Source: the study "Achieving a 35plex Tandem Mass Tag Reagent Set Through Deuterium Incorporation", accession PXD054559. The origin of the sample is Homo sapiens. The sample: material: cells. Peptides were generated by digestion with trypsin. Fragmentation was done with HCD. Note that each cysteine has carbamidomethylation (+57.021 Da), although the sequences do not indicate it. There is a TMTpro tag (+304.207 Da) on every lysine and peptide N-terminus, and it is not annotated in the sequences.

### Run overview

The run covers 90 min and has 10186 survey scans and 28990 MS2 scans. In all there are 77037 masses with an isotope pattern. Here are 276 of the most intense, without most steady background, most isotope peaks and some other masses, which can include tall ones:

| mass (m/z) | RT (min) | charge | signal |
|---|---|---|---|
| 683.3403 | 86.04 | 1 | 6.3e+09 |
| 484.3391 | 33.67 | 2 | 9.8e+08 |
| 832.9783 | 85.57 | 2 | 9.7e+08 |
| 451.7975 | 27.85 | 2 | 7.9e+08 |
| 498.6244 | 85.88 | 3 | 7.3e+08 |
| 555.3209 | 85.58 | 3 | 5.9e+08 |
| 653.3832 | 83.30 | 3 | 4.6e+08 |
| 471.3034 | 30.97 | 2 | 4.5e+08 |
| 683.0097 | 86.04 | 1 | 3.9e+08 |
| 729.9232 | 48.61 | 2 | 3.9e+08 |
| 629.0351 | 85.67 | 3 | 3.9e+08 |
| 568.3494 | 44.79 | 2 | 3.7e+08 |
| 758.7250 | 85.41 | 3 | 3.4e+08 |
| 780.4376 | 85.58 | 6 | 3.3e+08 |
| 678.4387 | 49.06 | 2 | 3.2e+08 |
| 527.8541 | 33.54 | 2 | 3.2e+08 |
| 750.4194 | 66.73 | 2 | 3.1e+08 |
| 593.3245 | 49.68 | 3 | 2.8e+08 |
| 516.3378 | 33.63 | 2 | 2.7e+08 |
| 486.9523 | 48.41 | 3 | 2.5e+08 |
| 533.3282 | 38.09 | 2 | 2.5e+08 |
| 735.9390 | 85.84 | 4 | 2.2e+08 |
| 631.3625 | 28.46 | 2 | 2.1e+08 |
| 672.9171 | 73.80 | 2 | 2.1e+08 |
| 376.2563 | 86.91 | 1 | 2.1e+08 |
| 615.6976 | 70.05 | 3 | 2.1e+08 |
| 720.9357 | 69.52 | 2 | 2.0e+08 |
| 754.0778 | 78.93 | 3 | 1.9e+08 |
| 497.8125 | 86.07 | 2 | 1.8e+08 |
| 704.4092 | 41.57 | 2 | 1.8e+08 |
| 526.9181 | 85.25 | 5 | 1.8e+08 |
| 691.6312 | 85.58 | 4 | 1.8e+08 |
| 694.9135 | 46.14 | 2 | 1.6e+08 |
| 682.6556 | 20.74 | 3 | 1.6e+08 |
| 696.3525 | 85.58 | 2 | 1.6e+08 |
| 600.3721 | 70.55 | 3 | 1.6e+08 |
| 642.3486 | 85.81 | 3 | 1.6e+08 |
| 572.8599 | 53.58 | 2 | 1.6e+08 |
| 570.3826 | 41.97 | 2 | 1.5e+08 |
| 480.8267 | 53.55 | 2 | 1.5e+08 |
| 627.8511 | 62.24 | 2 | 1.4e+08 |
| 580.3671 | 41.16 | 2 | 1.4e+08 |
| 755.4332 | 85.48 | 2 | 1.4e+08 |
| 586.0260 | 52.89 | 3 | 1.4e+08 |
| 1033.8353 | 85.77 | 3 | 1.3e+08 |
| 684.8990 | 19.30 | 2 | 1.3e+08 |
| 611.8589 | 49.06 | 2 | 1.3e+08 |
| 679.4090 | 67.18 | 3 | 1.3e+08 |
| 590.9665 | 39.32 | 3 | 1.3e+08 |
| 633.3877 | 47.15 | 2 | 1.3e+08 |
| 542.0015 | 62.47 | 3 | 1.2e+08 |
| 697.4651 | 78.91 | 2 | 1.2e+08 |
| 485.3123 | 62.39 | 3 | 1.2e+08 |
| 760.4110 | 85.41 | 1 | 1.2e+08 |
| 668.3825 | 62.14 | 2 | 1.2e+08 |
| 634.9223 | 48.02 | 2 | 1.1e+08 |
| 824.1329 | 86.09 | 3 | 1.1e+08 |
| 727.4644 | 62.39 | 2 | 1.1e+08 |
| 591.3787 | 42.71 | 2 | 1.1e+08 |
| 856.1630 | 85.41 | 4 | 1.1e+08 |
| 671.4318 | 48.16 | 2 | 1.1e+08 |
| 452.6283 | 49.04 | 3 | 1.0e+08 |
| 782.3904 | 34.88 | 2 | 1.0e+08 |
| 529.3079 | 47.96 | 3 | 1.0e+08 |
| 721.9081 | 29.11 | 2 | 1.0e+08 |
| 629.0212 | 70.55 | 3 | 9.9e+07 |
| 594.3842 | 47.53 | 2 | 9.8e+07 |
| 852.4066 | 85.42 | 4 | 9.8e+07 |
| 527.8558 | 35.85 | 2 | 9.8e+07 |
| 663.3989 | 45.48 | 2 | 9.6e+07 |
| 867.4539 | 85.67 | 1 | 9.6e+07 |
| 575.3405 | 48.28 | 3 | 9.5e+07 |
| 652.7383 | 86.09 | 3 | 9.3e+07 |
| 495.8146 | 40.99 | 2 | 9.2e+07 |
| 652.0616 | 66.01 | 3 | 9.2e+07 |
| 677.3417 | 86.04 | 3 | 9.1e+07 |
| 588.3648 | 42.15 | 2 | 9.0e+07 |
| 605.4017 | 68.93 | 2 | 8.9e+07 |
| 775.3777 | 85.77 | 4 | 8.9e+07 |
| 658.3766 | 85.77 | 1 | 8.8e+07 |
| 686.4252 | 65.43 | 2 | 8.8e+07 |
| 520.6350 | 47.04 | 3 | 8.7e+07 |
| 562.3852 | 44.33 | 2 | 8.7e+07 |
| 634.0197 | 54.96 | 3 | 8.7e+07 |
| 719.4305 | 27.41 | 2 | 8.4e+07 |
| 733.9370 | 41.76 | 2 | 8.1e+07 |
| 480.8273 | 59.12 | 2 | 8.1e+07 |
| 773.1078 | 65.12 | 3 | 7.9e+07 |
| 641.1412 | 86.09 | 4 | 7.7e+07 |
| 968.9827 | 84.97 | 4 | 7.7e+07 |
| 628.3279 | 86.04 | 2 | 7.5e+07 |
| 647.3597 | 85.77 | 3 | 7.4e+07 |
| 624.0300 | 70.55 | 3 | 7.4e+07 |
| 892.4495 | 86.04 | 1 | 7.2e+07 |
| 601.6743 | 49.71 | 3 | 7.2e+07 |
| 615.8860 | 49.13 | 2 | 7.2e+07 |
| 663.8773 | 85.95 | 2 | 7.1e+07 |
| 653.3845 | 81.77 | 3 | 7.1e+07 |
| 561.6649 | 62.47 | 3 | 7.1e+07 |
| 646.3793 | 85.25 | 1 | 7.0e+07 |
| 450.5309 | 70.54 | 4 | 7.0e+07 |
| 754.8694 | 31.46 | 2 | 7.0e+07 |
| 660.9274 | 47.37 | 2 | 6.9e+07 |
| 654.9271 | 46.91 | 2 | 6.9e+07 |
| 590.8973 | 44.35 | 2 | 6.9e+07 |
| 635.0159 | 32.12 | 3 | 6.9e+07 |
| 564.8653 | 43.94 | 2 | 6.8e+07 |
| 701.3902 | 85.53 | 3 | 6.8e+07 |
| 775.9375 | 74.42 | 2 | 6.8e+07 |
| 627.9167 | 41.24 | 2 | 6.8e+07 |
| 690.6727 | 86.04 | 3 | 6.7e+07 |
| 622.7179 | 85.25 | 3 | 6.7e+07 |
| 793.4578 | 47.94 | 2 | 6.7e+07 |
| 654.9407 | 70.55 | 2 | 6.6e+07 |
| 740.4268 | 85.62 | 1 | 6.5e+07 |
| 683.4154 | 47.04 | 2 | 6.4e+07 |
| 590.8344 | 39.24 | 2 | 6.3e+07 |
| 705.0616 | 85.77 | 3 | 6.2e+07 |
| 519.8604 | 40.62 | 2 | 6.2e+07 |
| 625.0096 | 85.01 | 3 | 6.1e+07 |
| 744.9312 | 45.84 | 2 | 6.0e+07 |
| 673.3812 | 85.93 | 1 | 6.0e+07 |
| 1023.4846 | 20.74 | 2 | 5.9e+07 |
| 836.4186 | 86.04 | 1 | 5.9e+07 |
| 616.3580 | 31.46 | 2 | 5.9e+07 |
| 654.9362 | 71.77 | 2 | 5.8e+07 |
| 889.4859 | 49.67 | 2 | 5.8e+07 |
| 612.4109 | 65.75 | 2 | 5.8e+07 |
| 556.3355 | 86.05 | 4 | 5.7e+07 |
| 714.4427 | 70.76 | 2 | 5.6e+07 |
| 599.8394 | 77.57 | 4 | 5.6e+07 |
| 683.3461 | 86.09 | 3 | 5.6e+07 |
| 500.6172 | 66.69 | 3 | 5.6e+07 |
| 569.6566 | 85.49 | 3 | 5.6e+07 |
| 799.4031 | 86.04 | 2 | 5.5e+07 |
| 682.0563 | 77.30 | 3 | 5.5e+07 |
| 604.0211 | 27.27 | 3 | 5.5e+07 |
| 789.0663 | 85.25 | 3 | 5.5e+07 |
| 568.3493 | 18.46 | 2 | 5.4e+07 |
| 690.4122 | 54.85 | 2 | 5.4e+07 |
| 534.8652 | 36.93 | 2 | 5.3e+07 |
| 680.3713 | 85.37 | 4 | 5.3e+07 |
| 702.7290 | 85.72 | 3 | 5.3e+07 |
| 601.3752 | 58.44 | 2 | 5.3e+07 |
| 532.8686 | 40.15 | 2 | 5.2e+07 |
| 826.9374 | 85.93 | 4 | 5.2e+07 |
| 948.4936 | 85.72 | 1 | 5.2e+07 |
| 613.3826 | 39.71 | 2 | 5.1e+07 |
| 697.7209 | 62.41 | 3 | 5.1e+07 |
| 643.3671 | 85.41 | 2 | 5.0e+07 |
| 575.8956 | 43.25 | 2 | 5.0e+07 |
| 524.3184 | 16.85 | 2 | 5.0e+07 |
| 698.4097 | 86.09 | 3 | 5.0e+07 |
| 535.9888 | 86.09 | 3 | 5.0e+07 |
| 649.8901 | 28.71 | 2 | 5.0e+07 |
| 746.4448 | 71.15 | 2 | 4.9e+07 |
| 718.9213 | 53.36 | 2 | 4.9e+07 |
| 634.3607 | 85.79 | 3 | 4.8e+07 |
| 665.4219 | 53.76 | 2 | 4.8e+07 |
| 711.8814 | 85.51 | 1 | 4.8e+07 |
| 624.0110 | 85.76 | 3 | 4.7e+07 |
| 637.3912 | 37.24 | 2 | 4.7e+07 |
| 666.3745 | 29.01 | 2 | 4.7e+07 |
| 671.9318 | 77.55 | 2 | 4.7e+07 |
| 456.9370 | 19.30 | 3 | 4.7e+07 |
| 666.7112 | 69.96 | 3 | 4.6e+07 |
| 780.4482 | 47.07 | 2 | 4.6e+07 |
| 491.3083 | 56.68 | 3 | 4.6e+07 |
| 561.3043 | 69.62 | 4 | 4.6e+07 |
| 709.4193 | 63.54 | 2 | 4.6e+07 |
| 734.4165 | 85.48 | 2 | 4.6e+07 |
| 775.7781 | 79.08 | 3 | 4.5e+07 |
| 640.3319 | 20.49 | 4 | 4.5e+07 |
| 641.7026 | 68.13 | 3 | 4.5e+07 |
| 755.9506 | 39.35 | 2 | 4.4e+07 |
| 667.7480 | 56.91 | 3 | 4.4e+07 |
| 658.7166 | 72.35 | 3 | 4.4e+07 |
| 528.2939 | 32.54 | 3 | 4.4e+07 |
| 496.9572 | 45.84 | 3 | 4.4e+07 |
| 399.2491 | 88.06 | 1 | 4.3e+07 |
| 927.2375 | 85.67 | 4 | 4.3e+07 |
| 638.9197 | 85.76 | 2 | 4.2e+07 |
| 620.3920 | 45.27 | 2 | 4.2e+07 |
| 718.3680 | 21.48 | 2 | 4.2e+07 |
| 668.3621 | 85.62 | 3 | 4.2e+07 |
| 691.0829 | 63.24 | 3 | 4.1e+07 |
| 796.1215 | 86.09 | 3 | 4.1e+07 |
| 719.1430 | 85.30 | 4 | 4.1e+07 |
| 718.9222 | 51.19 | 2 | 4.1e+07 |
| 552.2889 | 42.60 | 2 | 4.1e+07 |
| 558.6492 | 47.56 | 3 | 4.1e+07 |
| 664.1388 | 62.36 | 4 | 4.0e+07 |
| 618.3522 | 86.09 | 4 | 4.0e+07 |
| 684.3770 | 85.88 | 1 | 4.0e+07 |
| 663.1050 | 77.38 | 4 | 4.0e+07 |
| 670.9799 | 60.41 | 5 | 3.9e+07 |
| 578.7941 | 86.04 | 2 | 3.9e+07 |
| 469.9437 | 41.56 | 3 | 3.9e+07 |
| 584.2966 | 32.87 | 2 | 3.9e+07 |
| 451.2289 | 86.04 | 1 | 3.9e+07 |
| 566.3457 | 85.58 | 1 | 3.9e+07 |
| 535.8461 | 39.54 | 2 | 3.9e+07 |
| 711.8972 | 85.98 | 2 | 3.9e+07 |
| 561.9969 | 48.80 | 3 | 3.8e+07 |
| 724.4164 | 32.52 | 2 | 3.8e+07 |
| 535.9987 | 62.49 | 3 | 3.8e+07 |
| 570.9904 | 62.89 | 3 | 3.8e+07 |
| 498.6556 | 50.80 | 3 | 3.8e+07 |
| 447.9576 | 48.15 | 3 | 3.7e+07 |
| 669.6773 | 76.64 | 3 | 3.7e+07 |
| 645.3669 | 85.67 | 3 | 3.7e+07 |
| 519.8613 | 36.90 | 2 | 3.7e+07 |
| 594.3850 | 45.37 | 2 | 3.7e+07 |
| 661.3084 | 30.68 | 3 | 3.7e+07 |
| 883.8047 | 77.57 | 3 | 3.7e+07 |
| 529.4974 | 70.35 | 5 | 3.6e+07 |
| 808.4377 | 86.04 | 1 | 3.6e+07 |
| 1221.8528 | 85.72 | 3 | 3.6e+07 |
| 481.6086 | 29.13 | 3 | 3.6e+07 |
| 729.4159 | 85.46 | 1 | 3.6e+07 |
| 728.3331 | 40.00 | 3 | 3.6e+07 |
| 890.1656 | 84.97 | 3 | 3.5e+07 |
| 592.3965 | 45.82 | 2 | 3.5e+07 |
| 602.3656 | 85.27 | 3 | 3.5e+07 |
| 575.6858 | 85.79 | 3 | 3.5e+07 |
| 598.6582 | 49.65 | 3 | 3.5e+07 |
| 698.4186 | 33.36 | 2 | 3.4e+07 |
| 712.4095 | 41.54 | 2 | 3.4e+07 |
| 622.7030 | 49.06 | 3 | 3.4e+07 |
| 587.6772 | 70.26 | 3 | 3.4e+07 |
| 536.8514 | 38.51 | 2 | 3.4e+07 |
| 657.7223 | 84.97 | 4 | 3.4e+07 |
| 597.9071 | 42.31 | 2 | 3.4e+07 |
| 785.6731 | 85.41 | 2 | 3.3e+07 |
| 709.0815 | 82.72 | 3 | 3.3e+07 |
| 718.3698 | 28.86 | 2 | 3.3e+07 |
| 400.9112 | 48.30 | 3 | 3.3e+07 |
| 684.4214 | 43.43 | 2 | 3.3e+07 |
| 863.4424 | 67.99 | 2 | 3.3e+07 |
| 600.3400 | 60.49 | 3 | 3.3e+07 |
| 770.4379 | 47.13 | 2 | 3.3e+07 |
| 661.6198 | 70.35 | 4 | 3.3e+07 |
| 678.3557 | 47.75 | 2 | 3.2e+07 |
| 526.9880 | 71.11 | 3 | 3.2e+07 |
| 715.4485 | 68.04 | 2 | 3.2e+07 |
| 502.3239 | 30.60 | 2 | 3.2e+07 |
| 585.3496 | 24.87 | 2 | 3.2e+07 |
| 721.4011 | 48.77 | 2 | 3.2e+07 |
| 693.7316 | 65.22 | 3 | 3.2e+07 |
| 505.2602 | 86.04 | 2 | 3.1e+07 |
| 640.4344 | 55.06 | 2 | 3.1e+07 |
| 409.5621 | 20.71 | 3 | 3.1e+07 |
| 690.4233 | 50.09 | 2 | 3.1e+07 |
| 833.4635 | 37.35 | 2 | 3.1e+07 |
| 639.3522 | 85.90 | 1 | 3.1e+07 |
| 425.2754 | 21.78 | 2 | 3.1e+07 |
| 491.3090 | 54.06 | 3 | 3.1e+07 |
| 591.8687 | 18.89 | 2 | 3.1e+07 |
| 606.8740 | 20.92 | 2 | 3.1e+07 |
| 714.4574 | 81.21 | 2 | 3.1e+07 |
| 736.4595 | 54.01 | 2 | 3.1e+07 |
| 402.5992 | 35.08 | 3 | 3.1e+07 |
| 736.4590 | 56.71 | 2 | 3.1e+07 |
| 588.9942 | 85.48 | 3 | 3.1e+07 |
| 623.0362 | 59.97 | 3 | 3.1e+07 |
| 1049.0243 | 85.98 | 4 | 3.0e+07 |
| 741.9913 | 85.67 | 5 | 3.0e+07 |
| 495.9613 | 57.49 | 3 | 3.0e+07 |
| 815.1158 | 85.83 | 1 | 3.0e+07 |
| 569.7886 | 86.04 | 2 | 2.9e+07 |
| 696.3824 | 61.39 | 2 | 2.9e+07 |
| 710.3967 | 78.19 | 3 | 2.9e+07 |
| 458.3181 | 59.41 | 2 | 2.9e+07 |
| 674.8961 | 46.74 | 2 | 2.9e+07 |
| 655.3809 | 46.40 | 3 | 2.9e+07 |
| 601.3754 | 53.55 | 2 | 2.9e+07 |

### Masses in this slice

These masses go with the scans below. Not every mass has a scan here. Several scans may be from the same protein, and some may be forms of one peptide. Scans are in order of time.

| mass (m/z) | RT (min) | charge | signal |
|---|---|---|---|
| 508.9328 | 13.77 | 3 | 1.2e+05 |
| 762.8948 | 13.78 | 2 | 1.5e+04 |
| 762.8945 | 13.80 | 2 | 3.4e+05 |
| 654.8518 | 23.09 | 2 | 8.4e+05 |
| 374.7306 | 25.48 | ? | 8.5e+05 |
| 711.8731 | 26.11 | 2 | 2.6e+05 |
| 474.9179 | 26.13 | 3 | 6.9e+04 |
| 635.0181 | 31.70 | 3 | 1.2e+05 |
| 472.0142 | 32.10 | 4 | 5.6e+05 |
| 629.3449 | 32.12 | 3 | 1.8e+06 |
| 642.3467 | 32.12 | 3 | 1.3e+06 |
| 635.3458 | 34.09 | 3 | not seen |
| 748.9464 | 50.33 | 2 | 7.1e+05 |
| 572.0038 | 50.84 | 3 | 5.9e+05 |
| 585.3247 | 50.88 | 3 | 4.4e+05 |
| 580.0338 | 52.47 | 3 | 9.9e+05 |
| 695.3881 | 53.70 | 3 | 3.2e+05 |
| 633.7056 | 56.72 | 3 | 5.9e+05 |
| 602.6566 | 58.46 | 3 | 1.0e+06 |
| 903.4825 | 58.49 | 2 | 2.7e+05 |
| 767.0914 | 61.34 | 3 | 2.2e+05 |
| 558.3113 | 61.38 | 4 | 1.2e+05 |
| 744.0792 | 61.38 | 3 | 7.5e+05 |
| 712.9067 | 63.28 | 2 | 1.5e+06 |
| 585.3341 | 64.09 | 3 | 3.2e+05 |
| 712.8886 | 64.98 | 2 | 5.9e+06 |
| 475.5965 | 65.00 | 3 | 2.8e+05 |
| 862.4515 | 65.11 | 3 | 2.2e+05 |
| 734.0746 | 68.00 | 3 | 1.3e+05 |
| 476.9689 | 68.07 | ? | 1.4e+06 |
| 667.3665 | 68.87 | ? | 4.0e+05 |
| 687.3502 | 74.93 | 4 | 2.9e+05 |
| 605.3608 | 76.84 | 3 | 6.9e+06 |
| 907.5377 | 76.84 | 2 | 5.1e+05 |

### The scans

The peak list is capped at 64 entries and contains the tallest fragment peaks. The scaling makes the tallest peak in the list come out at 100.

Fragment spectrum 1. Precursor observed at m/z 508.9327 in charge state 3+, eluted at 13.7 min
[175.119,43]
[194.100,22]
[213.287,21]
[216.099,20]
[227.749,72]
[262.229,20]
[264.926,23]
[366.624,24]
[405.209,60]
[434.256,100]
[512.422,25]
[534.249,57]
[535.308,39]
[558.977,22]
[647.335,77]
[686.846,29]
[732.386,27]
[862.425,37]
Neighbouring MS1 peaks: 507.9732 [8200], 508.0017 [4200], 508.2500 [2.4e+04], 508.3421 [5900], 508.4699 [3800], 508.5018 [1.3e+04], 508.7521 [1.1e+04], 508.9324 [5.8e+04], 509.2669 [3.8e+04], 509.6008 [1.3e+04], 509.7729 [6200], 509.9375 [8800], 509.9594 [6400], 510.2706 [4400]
Top candidate: ETQSQLETER - 99%
Peak labels: y1 = 175.119, y3-H2O++ = 194.100, int(QS) = 216.099, y3 = 405.209, b1 = 434.256, y4 = 534.249, b2 = 535.308, y5 = 647.335, b4-H2O = 732.386, y7 = 862.425

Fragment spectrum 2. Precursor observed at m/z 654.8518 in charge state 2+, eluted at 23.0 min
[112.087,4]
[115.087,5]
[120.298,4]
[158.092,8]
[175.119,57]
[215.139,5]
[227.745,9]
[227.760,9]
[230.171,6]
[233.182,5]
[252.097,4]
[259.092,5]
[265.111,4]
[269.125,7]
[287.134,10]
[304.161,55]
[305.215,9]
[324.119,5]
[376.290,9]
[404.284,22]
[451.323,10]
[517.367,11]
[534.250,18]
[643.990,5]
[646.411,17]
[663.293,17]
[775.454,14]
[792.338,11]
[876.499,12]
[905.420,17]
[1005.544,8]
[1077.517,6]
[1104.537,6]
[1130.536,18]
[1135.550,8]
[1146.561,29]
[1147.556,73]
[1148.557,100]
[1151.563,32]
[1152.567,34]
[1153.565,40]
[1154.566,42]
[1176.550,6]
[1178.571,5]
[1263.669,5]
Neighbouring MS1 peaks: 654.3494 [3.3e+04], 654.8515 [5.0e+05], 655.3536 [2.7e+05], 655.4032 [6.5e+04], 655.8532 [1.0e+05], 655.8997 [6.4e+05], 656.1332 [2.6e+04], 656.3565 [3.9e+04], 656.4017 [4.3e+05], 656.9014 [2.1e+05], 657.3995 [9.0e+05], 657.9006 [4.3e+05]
Top candidate: VIEETEER - 99%
Peak labels: imm R-NH3 = 112.087, y1-NH3 = 158.092, y1 = 175.119, y2-NH3 = 287.134, y2 = 304.161, tag ion = 305.215, a1 = 376.290, b1 = 404.284, b2 = 517.367, y4 = 534.250, b3 = 646.411, y5 = 663.293, b4 = 775.454, y6 = 792.338, b5 = 876.499, y7 = 905.420, b6 = 1005.544

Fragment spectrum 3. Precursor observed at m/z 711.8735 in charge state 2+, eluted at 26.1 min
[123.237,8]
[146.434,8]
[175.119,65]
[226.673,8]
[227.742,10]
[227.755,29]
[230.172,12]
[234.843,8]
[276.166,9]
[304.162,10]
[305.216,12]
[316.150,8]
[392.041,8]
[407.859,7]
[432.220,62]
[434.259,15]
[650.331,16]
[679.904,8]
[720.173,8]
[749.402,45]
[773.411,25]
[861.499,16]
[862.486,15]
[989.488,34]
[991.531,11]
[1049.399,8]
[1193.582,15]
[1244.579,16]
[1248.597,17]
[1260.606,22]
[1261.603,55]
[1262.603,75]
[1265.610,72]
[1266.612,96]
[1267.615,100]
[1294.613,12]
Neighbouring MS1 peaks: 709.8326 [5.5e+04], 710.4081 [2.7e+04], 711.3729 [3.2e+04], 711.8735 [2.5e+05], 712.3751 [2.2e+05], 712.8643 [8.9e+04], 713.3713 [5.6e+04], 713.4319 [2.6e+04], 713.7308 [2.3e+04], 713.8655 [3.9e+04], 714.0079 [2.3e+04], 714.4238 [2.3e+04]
Top candidate: ESEVLEGAER - 99%
Peak labels: y1 = 175.119, y2 = 304.162, tag ion = 305.216, int(SEV) = 316.150, y4 = 432.220, b1 = 434.259, b3 = 650.331, b4 = 749.402, y7 = 773.411, b5 = 862.486, y9 = 989.488, b6 = 991.531

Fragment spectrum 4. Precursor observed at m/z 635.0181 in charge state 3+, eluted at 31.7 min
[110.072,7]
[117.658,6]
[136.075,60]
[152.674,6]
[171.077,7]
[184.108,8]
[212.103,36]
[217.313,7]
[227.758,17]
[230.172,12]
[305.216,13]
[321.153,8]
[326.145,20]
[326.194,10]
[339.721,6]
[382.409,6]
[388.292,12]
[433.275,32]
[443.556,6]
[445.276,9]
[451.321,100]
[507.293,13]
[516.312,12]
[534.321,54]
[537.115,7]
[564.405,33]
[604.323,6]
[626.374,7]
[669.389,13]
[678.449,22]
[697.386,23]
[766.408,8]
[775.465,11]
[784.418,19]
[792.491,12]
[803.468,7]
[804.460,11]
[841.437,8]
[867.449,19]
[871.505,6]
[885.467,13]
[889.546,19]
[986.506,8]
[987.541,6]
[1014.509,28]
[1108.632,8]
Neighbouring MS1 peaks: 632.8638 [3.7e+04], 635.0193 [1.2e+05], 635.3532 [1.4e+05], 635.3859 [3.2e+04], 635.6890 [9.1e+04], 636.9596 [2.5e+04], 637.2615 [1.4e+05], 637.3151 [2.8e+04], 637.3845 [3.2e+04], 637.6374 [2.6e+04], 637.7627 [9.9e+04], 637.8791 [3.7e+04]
Top candidate: QTYSTEPNNLK - 99%
Peak labels: imm Y = 136.075, int(PN-CO) = 184.108, int(PN) = 212.103, tag ion = 305.216, int(PNN) = 326.145, b1 = 433.275, y5++ = 445.276, y1 = 451.321, b2-H2O = 516.312, b2 = 534.321, y2 = 564.405, a3 = 669.389, y3 = 678.449, b3 = 697.386, b4-H2O = 766.408, y4-NH3 = 775.465, b4 = 784.418, y4 = 792.491, b5-H2O = 867.449, b5 = 885.467, y5 = 889.546, b6 = 1014.509

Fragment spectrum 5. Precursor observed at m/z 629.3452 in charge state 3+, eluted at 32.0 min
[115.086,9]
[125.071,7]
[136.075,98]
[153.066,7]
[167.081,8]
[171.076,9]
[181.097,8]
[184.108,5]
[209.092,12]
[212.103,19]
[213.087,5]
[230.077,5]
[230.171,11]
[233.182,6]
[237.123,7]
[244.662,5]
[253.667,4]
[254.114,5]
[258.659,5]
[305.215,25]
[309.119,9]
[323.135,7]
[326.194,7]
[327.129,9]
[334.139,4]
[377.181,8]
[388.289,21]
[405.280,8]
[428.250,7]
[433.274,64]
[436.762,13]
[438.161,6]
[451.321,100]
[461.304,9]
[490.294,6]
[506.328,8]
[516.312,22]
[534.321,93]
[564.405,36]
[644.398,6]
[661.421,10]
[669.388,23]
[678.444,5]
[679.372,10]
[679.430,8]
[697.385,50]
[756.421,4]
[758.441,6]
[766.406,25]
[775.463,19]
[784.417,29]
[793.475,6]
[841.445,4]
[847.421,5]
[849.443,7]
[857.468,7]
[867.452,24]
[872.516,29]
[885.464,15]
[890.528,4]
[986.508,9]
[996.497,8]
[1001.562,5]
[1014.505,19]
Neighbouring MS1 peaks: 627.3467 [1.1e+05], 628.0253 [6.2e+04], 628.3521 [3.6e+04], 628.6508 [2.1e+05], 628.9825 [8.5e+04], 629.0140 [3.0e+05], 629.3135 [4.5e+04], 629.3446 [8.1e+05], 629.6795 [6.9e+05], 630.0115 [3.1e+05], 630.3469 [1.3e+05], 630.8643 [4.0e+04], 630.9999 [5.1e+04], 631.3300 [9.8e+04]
Top candidate: QTYSTEPN[Ammonia-loss]NLK - 40%; QTYSTEPNN[Ammonia-loss]LK - 35%; anything else - 25%
Peak labels for the leading candidate: imm Y = 136.075, tag ion = 305.215, int(PN[Ammonia-loss]N) = 309.119, a1 = 405.280, y5-NH3++ = 428.250, b1 = 433.274, y5++ = 436.762, int(EPN[Ammonia-loss]N) = 438.161, y1 = 451.321, a2 = 506.328, b2-H2O = 516.312, b2 = 534.321, y2 = 564.405, y3-NH3 = 661.421, a3 = 669.388, y3 = 678.444, b3-H2O = 679.372, b3 = 697.385, a4 = 756.421, y4-NH3 = 758.441, b4-H2O = 766.406, y4 = 775.463, b4 = 784.417, a5 = 857.468, b5-H2O = 867.452, y5 = 872.516, b5 = 885.464, a6 = 986.508, b6-H2O = 996.497, y6 = 1001.562, b6 = 1014.505

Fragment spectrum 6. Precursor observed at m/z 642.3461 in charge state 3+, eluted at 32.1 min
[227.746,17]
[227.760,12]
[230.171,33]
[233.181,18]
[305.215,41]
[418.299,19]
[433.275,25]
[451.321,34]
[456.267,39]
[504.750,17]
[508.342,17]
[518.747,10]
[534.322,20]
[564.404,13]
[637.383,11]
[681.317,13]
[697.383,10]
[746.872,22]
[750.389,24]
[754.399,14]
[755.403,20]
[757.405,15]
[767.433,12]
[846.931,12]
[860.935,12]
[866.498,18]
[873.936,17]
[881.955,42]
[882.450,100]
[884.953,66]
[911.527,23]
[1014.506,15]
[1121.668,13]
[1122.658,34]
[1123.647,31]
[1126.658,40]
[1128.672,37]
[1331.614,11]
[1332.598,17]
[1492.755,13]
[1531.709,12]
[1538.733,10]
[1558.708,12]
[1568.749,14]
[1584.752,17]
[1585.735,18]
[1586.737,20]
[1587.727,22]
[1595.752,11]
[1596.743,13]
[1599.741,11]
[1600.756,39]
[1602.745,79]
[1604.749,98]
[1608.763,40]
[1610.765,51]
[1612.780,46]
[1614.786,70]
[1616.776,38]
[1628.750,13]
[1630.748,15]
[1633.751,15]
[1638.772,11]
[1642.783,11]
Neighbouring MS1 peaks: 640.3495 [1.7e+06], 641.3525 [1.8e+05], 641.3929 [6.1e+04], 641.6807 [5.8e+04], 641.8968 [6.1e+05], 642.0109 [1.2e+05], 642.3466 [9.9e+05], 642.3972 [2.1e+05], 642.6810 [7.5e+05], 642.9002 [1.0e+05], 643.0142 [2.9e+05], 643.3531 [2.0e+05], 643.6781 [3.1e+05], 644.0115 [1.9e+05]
Top candidate: none found

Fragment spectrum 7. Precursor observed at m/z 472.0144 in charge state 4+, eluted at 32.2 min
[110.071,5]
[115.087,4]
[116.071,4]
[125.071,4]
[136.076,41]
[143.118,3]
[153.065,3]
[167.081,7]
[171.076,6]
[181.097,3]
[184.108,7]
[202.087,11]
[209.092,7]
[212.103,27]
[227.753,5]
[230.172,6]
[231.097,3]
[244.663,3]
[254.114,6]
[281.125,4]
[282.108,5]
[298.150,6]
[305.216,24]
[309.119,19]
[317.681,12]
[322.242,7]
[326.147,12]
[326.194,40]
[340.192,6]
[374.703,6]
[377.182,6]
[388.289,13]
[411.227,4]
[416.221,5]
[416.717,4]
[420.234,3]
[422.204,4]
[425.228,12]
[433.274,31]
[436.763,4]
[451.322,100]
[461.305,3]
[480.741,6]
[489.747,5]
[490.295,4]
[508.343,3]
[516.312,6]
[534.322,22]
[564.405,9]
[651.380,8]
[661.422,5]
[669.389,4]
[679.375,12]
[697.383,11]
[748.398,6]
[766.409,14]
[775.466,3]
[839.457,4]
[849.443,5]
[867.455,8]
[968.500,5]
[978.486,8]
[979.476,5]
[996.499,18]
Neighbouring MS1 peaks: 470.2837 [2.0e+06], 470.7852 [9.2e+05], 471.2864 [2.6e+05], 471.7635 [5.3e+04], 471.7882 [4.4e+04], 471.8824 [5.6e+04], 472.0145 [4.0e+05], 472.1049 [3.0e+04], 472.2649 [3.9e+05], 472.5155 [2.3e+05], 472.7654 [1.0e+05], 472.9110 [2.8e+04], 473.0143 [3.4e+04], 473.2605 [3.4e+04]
Top candidate: no peptide assigned

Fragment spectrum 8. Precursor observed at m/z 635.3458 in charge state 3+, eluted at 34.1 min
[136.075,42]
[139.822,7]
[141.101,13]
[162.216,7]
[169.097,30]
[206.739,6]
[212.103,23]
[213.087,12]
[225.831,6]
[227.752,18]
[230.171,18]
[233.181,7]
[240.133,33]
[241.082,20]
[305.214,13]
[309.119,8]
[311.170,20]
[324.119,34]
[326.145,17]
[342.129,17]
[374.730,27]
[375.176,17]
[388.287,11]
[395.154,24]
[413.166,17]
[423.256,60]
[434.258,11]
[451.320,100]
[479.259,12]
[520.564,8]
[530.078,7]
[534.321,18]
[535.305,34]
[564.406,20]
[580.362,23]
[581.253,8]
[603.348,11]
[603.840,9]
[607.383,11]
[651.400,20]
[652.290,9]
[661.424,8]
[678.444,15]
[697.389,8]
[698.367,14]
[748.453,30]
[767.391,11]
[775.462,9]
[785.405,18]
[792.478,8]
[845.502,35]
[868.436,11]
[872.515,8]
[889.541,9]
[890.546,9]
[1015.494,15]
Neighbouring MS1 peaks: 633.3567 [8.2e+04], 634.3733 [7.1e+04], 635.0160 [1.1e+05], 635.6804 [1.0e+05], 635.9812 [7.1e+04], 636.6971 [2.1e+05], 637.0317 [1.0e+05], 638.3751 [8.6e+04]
Compared with scan 4, the neutral mass is about 0.98 Da heavier. Shared peaks include scan 4's y1, y2, y3, y4 and y5. Moved by the same mass: that scan's b1 to 434.258, b2 to 535.305, b3 to 698.367, b4 to 785.405, b6 to 1015.494.
Top candidate: Q[Deamidated]TYSTEPNNLK - 99%
Peak labels: imm Y = 136.075, tag ion = 305.214, int(PNN) = 326.145, b1 = 434.258, y1 = 451.320, b2 = 535.305, y2 = 564.406, y8++ = 603.840, y3-NH3 = 661.424, y3 = 678.444, b3 = 698.367, b4-H2O = 767.391, y4-NH3 = 775.462, b4 = 785.405, y4 = 792.478, b5-H2O = 868.436, y5-NH3 = 872.515, y5 = 889.541, y5 13C = 890.546, b6 = 1015.494

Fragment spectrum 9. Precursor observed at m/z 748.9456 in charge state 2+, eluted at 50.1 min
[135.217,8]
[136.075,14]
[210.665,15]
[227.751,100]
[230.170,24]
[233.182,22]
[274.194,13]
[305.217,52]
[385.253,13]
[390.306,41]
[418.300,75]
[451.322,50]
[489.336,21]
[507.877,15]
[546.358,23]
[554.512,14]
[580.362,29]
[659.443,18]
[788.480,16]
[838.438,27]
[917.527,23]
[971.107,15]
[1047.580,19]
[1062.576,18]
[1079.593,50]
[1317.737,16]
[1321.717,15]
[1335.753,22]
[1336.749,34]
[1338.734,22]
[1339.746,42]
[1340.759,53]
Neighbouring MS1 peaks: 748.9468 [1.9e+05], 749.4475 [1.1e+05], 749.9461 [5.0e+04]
Top candidate: IAGLEEEK - 99%
Peak labels: tag ion = 305.217, a1 = 390.306, b1 = 418.300, y1 = 451.322, b2 = 489.336, b3 = 546.358, y2 = 580.362, b4 = 659.443, b5 = 788.480, b6 = 917.527, y7-NH3 = 1062.576, y7 = 1079.593

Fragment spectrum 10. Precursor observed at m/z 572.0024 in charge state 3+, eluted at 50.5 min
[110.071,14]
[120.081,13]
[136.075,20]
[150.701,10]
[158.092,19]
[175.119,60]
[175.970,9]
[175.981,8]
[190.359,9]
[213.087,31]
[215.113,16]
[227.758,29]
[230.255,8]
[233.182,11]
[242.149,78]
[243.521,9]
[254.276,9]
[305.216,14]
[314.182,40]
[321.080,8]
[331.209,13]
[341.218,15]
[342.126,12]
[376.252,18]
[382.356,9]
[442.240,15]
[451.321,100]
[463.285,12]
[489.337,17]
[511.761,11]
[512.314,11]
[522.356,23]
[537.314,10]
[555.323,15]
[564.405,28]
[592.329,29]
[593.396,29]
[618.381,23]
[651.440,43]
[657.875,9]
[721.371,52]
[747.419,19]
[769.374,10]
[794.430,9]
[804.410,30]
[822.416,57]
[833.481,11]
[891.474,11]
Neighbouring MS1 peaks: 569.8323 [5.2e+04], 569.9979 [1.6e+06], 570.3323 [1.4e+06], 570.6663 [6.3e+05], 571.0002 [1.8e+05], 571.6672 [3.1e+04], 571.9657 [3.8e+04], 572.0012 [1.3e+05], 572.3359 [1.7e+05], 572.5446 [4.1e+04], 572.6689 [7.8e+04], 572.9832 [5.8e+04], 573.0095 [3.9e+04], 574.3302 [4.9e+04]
Top candidate: ASEETLQSLK - 99%
Peak labels: tag ion = 305.216, b1 = 376.252, y1 = 451.321, b2 = 463.285, y2 = 564.405, b3 = 592.329, y3 = 651.440, b4 = 721.371, b5-H2O = 804.410, b5 = 822.416

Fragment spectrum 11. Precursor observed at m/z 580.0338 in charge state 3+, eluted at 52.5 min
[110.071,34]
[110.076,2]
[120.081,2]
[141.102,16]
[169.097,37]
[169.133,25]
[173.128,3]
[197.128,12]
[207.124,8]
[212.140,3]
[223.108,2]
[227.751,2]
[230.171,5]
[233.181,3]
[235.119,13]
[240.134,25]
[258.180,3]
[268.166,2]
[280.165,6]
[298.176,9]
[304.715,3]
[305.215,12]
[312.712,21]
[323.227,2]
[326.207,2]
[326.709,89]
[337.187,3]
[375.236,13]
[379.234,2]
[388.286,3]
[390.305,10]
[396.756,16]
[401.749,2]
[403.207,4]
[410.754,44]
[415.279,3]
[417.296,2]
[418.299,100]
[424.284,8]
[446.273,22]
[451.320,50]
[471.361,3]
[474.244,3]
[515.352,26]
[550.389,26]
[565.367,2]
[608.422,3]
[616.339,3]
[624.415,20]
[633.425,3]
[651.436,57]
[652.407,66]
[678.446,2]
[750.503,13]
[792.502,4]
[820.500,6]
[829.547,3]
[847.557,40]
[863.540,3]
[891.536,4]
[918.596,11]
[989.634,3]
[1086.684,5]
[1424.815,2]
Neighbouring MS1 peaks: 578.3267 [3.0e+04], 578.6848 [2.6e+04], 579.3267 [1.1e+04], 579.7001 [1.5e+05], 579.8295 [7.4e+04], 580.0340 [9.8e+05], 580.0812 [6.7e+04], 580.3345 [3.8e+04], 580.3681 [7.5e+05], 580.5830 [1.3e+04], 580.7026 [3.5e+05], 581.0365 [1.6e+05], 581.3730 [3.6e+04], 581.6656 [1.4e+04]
Top candidate: LPHPAAPVTVK - 99%
Peak labels: imm H = 110.071, int(PA-CO) = 141.102, int(PA) = 169.097, int(PV-CO) = 169.133, int(PV) = 197.128, int(PH-CO) = 207.124, int(PH) = 235.119, int(PAA) = 240.134, int(APV) = 268.166, int(PVT-H2O) = 280.165, int(PVT) = 298.176, tag ion = 305.215, b3++ = 326.709, int(PAAP) = 337.187, b4++ = 375.236, a1 = 390.305, b5-H2O++ = 401.749, int(PHPA) = 403.207, b5++ = 410.754, y5-H2O++ = 415.279, b1 = 418.299, y5++ = 424.284, b6++ = 446.273, y1 = 451.320, int(PHPAA) = 474.244, b2 = 515.352, y2 = 550.389, a3 = 624.415, y3-H2O = 633.425, y3 = 651.436, b3 = 652.407, y4 = 750.503, a5 = 792.502, b5 = 820.500, y5-H2O = 829.547, y5 = 847.557, a6 = 863.540, b6 = 891.536, y6 = 918.596, y7 = 989.634, y8 = 1086.684

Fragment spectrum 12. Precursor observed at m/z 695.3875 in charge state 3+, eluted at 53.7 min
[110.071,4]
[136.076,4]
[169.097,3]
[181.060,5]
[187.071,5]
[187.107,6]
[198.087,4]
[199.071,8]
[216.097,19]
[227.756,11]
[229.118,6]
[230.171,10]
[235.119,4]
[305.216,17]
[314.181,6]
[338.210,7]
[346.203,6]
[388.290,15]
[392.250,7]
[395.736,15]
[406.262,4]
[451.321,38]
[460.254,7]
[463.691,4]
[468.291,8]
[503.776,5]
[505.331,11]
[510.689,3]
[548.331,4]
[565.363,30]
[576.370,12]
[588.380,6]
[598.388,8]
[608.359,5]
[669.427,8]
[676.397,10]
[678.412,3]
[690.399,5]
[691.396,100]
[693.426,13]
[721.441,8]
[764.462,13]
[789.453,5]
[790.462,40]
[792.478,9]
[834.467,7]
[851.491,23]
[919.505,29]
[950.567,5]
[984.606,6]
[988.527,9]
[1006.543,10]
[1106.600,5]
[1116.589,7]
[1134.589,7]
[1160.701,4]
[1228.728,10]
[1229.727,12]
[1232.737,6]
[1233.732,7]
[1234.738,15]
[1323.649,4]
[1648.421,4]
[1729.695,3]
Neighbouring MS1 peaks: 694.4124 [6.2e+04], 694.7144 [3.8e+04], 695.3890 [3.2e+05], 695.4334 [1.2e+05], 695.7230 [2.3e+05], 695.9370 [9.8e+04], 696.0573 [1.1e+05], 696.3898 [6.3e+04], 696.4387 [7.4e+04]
Top candidate: SLADVESQVSAQNK - 99%
Peak labels: int(VS-H2O) = 169.097, int(AD) = 187.071, int(VS) = 187.107, int(SQ-H2O) = 198.087, int(SQ) = 216.097, int(VE) = 229.118, tag ion = 305.216, b1 = 392.250, y1 = 451.321, b2 = 505.331, y2-NH3 = 548.331, y2 = 565.363, b3 = 576.370, y3-NH3 = 676.397, b4 = 691.396, y3 = 693.426, y4 = 764.462, b5 = 790.462, y5-NH3 = 834.467, y5 = 851.491, b6 = 919.505, y6 = 950.567, b7-H2O = 988.527, b7 = 1006.543, a8 = 1106.600, b8-H2O = 1116.589, b8 = 1134.589

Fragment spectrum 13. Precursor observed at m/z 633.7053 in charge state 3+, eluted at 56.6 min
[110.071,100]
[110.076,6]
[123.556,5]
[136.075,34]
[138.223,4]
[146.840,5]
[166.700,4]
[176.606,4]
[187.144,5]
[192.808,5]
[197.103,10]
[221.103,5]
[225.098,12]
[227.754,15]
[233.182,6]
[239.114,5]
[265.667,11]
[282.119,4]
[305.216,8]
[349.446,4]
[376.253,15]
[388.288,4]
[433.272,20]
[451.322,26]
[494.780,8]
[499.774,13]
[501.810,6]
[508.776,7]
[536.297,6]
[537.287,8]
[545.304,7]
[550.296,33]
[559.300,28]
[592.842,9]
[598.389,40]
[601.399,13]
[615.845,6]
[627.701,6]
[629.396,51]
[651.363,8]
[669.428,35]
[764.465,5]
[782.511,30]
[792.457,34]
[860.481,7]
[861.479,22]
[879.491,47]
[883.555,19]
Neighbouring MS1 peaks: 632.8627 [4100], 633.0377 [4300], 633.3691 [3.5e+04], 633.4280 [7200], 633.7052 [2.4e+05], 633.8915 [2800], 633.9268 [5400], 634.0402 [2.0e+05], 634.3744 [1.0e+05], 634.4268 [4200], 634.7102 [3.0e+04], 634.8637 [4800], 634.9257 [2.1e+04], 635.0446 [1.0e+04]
Top candidate: AGPVYSHTLAFK - 99%
Peak labels: imm H = 110.071, imm Y = 136.075, int(SH-CO) = 197.103, int(HT-H2O) = 221.103, int(SH) = 225.098, int(HT) = 239.114, tag ion = 305.216, b1 = 376.253, b2 = 433.272, y1 = 451.322, b7-H2O++ = 499.774, y6-H2O++ = 501.810, b7++ = 508.776, b8-H2O++ = 550.296, b8++ = 559.300, y2 = 598.389, a4 = 601.399, b9++ = 615.845, precursor-H2O+++ = 627.701, b4 = 629.396, b10++ = 651.363, y3 = 669.428, a5 = 764.465, y4 = 782.511, b5 = 792.457, b6-H2O = 861.479, b6 = 879.491, y5 = 883.555

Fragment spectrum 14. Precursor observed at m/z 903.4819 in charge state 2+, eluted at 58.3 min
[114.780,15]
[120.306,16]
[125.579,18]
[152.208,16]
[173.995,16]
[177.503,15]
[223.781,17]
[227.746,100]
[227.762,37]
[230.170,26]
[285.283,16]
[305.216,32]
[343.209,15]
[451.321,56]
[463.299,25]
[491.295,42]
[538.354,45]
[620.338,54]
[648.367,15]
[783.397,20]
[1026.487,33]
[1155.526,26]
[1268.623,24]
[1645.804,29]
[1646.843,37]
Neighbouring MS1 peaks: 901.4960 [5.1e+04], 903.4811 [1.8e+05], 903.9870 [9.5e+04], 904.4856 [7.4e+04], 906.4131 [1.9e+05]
Top candidate: WEYENELSK - 99%
Peak labels: tag ion = 305.216, y1 = 451.321, a1 = 463.299, b1 = 491.295, y2 = 538.354, b2 = 620.338, b3 = 783.397, b5 = 1026.487, b6 = 1155.526, b7 = 1268.623

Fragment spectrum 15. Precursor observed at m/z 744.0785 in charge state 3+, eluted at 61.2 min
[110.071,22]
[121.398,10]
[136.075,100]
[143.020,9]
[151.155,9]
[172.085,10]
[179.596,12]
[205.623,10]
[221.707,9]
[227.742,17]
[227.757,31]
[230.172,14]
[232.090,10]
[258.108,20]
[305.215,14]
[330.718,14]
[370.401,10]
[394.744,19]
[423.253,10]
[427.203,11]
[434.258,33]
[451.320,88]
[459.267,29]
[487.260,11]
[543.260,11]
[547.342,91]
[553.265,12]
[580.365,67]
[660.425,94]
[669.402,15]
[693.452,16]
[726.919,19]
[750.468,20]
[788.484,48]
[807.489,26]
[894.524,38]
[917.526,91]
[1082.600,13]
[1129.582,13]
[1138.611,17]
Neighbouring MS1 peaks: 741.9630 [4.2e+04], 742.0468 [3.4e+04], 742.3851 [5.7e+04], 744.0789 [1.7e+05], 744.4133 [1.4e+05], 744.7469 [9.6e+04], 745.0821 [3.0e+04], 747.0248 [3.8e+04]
Top candidate: ELIQEYGAQSGGLEK - 99%
Peak labels: imm Y = 136.075, int(QE) = 258.108, tag ion = 305.215, b1 = 434.258, y1 = 451.320, b2 = 547.342, y2 = 580.365, b3 = 660.425, y3 = 693.452, y4 = 750.468, b4 = 788.484, y5 = 807.489, y6 = 894.524, b5 = 917.526

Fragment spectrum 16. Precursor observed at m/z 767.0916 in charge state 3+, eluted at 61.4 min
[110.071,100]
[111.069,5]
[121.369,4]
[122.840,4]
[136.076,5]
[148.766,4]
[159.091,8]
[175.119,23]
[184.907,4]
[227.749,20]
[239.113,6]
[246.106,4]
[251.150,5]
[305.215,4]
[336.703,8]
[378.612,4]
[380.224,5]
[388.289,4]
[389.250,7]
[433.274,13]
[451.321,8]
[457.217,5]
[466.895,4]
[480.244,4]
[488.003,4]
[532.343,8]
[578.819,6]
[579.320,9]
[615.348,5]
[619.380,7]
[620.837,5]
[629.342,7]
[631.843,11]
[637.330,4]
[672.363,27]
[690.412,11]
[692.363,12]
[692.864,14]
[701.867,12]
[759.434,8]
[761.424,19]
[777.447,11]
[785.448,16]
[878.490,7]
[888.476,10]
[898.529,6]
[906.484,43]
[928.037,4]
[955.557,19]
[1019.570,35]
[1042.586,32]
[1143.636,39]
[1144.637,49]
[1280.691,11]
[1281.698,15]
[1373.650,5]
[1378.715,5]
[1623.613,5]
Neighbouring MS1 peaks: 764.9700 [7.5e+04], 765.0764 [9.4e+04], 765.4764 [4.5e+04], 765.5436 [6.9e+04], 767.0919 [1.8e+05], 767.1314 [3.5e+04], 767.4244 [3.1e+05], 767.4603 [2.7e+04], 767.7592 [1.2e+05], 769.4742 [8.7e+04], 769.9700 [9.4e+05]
Top candidate: QVSASELHTSGILGPETLR - 99%
Peak labels: imm H = 110.071, y1 = 175.119, int(HT) = 239.113, int(SAS) = 246.106, int(LH) = 251.150, tag ion = 305.215, y3 = 389.250, b1 = 433.274, b2 = 532.343, b8++ = 578.819, y5 = 615.348, b3 = 619.380, b9-NH3++ = 620.837, b9++ = 629.342, y12-H2O++ = 631.843, y6 = 672.363, b4 = 690.412, b11-H2O++ = 692.363, b11-NH3++ = 692.864, b5-H2O = 759.434, precursor-NH3+++ = 761.424, b5 = 777.447, y7 = 785.448, a6 = 878.490, b6-H2O = 888.476, y8 = 898.529, b6 = 906.484, y9 = 955.557, b7 = 1019.570, y10 = 1042.586, y11 = 1143.636, y11 13C = 1144.637, y12 = 1280.691, y12 13C = 1281.698

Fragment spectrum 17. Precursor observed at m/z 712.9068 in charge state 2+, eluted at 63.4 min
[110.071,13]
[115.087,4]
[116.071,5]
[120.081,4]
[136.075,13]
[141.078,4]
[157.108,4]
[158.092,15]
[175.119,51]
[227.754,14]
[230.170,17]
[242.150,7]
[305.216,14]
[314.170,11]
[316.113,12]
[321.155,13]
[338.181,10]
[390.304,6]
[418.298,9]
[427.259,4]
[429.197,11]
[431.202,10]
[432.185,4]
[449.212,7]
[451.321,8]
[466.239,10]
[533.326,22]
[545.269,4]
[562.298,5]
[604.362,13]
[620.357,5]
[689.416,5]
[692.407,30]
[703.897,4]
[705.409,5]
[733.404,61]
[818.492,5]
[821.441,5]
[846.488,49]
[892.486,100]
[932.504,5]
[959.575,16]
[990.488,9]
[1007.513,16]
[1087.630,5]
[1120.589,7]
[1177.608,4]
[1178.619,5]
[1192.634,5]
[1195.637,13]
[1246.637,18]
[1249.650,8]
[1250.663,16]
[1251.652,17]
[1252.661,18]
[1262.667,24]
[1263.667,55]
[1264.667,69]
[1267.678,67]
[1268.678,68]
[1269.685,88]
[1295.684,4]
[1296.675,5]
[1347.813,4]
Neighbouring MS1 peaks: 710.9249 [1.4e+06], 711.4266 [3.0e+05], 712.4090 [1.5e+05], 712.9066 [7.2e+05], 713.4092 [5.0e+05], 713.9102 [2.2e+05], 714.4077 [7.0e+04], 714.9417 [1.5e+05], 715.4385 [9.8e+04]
Top candidate: LDAELIQYR - 99%
Peak labels: imm Y = 136.075, y1-H2O = 157.108, y1-NH3 = 158.092, y1 = 175.119, int(IQ) = 242.150, tag ion = 305.216, int(AEL) = 314.170, int(DAE) = 316.113, y2-NH3 = 321.155, y2 = 338.181, a1 = 390.304, b1 = 418.298, int(DAEL) = 429.197, y3-NH3 = 449.212, y3 = 466.239, b2 = 533.326, y4-NH3 = 562.298, b3 = 604.362, y5 = 692.407, precursor-H2O++ = 703.897, a4 = 705.409, b4 = 733.404, a5 = 818.492, b5 = 846.488, y7 = 892.486, b6 = 959.575, y8-NH3 = 990.488, y8 = 1007.513, b7 = 1087.630

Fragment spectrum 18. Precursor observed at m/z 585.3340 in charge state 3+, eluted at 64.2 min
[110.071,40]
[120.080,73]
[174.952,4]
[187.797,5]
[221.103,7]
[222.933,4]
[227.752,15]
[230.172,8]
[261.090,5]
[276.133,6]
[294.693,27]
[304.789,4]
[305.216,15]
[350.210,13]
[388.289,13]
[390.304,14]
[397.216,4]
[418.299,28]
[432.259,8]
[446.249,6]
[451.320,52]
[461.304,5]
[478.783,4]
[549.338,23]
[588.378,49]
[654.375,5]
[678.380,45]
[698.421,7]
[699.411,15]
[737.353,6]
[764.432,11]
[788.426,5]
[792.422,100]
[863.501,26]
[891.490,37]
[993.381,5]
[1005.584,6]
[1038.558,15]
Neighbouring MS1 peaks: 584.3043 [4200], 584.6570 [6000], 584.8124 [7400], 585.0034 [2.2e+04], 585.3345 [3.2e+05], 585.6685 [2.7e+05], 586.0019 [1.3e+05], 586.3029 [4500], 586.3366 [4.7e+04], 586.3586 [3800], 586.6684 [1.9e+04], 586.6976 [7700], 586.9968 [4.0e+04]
Top candidate: IMENVFQHK - 99%
Peak labels: imm H = 110.071, imm F = 120.080, int(ME) = 261.090, int(FQ) = 276.133, y2++ = 294.693, tag ion = 305.216, y3-NH3++ = 350.210, a1 = 390.304, b1 = 418.299, y4++ = 432.259, y1 = 451.320, b2 = 549.338, y2 = 588.378, b3 = 678.380, y3-H2O = 698.421, y3-NH3 = 699.411, a4 = 764.432, b4 = 792.422, y4 = 863.501, b5 = 891.490, b6 = 1038.558

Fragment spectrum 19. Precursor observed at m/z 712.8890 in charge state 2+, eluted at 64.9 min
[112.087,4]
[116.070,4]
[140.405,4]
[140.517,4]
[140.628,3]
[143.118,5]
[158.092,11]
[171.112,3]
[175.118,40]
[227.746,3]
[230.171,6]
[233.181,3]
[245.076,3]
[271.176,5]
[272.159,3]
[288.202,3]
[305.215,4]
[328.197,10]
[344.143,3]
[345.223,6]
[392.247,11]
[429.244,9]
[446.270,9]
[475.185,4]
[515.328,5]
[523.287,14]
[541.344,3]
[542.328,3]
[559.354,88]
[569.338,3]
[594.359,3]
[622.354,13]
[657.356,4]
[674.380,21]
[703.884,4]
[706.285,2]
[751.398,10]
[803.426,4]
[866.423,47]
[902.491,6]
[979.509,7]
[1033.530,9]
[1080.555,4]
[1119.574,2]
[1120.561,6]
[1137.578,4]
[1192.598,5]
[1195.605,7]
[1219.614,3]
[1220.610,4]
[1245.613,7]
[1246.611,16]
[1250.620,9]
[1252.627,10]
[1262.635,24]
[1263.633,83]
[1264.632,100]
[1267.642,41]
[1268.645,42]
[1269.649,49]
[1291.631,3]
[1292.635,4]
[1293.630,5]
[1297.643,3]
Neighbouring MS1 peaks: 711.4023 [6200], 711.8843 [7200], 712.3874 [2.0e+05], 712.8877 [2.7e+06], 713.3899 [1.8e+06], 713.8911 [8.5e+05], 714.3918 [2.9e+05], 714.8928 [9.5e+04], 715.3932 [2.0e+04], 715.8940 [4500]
Top candidate: SMVEDITGLR - 99%
Peak labels: imm R-NH3 = 112.087, int(GL-CO) = 143.118, y1-NH3 = 158.092, int(GL) = 171.112, y1 = 175.118, int(ED) = 245.076, y2-NH3 = 271.176, int(ITG) = 272.159, y2 = 288.202, tag ion = 305.215, y3-NH3 = 328.197, int(VED) = 344.143, y3 = 345.223, b1 = 392.247, y4-NH3 = 429.244, y4 = 446.270, int(MVED) = 475.185, b2 = 523.287, y5-H2O = 541.344, y5-NH3 = 542.328, y5 = 559.354, a3 = 594.359, b3 = 622.354, y6-NH3 = 657.356, y6 = 674.380, precursor-H2O++ = 703.884, b4 = 751.398, y7 = 803.426, b5 = 866.423, y8 = 902.491, b6 = 979.509, y9 = 1033.530, b7 = 1080.555, b8-H2O = 1119.574, b8 = 1137.578

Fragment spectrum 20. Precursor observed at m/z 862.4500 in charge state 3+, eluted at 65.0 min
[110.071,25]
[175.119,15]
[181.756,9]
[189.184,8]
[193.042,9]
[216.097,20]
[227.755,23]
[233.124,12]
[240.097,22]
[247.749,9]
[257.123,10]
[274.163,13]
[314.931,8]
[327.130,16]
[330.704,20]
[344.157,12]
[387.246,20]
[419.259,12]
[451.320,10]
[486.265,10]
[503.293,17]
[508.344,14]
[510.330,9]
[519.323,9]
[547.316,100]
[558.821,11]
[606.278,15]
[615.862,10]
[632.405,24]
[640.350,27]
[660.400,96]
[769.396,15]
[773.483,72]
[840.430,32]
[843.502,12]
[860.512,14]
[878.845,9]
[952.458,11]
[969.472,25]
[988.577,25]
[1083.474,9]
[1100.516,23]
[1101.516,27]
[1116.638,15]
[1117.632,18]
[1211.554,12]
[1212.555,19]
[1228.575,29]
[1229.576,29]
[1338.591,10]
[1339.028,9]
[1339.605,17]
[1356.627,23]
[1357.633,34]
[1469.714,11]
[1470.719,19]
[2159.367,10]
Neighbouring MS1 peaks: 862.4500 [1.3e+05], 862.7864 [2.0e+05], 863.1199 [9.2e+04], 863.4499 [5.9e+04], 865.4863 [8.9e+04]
Top candidate: NQILSQQLQQMEAEHNTLR - 99%
Peak labels: imm H = 110.071, y1 = 175.119, int(SQ) = 216.097, int(QQ) = 257.123, int(SQQ) = 344.157, b1 = 419.259, y4-NH3 = 486.265, y4 = 503.293, a2 = 519.323, b2 = 547.316, y10-NH3++ = 606.278, a3 = 632.405, y5 = 640.350, b3 = 660.400, y6 = 769.396, b4 = 773.483, y7 = 840.430, b5 = 860.512, y8-NH3 = 952.458, y8 = 969.472, b6 = 988.577, y9 = 1100.516, y9 13C = 1101.516, b7 = 1116.638, b7 13C = 1117.632, y10-NH3 = 1211.554, y10 = 1228.575, y10 13C = 1229.576, y11-NH3 = 1339.605, y11 = 1356.627, y11 13C = 1357.633, y12 = 1469.714, y12 13C = 1470.719

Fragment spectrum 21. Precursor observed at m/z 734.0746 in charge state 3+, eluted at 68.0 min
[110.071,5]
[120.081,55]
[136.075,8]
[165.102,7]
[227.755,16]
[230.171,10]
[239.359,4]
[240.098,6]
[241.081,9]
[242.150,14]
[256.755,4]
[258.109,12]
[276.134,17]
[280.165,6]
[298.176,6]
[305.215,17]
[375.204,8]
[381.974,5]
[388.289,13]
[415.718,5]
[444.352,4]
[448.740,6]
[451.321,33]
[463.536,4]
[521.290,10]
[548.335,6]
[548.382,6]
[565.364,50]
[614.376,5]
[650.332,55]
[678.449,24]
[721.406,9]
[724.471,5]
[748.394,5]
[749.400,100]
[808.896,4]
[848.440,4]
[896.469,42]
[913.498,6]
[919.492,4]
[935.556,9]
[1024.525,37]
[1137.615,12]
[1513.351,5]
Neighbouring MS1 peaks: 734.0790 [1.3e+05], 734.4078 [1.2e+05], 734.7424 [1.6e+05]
Top candidate: SEEVFQLQEQINK - 99%
Peak labels: imm F = 120.081, int(QE-H2O) = 240.098, int(QL) = 242.150, int(QE) = 258.109, int(FQ) = 276.134, tag ion = 305.215, int(VFQ) = 375.204, y1 = 451.321, b2 = 521.290, y2-NH3 = 548.335, y2 = 565.364, b3 = 650.332, y3 = 678.449, a4 = 721.406, b4 = 749.400, b5 = 896.469, y5 = 935.556, b6 = 1024.525, b7 = 1137.615

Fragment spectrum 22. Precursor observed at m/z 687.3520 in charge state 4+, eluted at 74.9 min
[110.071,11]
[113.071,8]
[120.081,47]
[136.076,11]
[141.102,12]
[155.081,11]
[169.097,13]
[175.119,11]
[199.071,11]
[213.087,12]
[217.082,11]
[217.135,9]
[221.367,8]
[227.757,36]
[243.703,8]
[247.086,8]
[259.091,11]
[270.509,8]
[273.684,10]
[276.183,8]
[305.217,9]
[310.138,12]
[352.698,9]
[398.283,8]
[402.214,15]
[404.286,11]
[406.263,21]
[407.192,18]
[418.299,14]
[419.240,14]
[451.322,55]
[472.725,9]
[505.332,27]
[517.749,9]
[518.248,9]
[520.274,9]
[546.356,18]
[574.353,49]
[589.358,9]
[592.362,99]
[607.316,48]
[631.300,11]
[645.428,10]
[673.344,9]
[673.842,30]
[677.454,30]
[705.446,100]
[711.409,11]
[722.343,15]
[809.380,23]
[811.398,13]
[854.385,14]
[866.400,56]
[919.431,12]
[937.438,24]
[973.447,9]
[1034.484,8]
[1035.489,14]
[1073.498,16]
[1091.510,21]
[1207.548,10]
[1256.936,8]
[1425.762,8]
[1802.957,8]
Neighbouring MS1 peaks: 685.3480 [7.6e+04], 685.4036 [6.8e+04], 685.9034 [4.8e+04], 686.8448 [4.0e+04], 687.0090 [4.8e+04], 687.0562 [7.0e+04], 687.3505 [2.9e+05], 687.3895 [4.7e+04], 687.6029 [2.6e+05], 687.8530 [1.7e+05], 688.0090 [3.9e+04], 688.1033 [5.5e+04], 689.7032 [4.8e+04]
Top candidate: TVSLPPPDLGTGTDGPAGSDTSPFR - 99%
Peak labels: imm F = 120.081, int(PA-CO) = 141.102, int(GP) = 155.081, int(PA) = 169.097, y1 = 175.119, int(TD-H2O) = 199.071, int(PD) = 213.087, int(TD) = 217.082, tag ion = 305.217, int(PPD) = 310.138, y3-NH3 = 402.214, b1 = 406.263, int(PPPD) = 407.192, y3 = 419.240, b2 = 505.332, y10++ = 517.749, y10++ 13C = 518.248, int(PPPDL) = 520.274, b3-H2O = 574.353, b3 = 592.362, y5 = 607.316, a4 = 677.454, b4 = 705.446, y6 = 722.343, y7 = 809.380, y8 = 866.400, y9-H2O = 919.431, y9 = 937.438, y10 = 1034.484, y11-H2O = 1073.498, y11 = 1091.510

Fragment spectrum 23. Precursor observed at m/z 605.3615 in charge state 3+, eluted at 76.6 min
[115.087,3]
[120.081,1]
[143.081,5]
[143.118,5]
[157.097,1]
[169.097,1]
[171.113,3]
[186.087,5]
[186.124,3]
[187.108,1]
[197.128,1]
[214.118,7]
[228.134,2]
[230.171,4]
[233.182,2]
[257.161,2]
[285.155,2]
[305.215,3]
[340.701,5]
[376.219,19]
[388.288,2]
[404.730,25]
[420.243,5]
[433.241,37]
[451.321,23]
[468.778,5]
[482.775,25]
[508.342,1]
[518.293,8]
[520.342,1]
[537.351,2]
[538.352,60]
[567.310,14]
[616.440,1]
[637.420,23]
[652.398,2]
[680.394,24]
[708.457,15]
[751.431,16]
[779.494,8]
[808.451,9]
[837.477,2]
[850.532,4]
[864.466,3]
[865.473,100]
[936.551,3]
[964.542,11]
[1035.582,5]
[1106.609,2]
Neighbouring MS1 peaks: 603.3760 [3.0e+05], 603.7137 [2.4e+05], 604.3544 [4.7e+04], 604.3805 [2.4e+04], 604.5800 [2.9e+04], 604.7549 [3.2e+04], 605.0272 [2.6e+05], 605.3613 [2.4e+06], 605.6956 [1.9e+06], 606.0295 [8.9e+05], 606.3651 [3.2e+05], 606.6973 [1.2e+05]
Top candidate: DFLAGGVAAAVSK - 99%
Peak labels: int(AA-CO) = 115.087, imm F = 120.081, int(AA) = 143.081, int(VA-CO) = 143.118, int(GV) = 157.097, int(VS-H2O) = 169.097, int(VA) = 171.113, int(AGG) = 186.087, int(VS) = 187.108, int(GGV) = 214.118, int(GVA) = 228.134, int(AGGV) = 285.155, tag ion = 305.215, b1 = 420.243, y1 = 451.321, y2-H2O = 520.342, y2 = 538.352, b2 = 567.310, y3 = 637.420, a3 = 652.398, b3 = 680.394, y4 = 708.457, b4 = 751.431, y5 = 779.494, b5 = 808.451, a6 = 837.477, y6 = 850.532, b6 = 865.473, a7 = 936.551, b7 = 964.542, b8 = 1035.582, b9 = 1106.609

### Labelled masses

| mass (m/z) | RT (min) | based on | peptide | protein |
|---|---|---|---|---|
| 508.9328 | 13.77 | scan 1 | ETQSQLETER | DSP |
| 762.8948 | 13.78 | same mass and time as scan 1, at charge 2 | ETQSQLETER | DSP |
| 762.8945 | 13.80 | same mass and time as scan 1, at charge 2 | ETQSQLETER | DSP |
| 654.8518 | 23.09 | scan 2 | VIEETEER | EPPK1 |
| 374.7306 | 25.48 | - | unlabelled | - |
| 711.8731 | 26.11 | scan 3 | ESEVLEGAER | GOLGB1 |
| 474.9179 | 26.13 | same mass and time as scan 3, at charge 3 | ESEVLEGAER | GOLGB1 |
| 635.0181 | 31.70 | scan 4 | QTYSTEPNNLK | RPL28 |
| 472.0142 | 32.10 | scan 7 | unlabelled | - |
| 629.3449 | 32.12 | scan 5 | QTYSTEPN[Ammonia-loss]NLK (only a guess) | RPL28, if the peptide is right |
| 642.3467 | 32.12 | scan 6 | unlabelled | - |
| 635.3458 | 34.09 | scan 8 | Q[Deamidated]TYSTEPNNLK | RPL28 |
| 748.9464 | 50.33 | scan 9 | IAGLEEEK | GOLGB1 |
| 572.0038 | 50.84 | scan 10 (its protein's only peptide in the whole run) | ASEETLQSLK | SEC14L4 (rests on one peptide) |
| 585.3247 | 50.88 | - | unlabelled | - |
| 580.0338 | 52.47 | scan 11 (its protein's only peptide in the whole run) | LPHPAAPVTVK | POLE (rests on one peptide) |
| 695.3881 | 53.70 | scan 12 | SLADVESQVSAQNK | GOLGB1 |
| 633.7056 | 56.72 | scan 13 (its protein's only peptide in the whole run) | AGPVYSHTLAFK | TTI1 (rests on one peptide) |
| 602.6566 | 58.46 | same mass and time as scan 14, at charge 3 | WEYENELSK | DSP |
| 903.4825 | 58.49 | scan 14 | WEYENELSK | DSP |
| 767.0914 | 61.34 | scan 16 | QVSASELHTSGILGPETLR | EPPK1 |
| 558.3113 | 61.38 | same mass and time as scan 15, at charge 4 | ELIQEYGAQSGGLEK | EPPK1 |
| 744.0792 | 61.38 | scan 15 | ELIQEYGAQSGGLEK | EPPK1 |
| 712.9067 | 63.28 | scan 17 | LDAELIQYR | GOLGB1 |
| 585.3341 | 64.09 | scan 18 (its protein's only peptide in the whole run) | IMENVFQHK | TUT7 (rests on one peptide) |
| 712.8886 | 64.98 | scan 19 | SMVEDITGLR | DSP |
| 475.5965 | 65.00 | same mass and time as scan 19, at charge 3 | SMVEDITGLR | DSP |
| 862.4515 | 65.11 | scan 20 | NQILSQQLQQMEAEHNTLR | GOLGB1 |
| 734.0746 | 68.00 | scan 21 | SEEVFQLQEQINK | GOLGB1 |
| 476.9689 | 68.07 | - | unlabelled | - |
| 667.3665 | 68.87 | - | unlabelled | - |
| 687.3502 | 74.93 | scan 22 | TVSLPPPDLGTGTDGPAGSDTSPFR | TRMT61A |
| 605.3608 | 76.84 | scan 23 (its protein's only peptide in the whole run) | DFLAGGVAAAVSK | SLC25A4 (rests on one peptide) |
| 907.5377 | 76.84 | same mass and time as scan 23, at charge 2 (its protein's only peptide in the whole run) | DFLAGGVAAAVSK | SLC25A4 (rests on one peptide) |

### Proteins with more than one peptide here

- Scans 1, 14 and 19: 3 peptides of Desmoplakin (DSP, P15924). These scans cover residues 1342-1350, 1923-1932 and 2792-2801 of its 2871 residues.
- Scans 2, 15 and 16: 3 peptides of Epiplakin (EPPK1, P58107). These scans cover residues 1812-1826, 2697-2704 and 2716-2734 of its 5088 residues.
- Scans 3, 9, 12, 17, 20 and 21: 6 peptides of Golgin subfamily B member 1 (GOLGB1, Q14789). These scans cover residues 289-307, 844-853, 1336-1348, 1519-1532, 1849-1856 and 2529-2537 of its 3259 residues.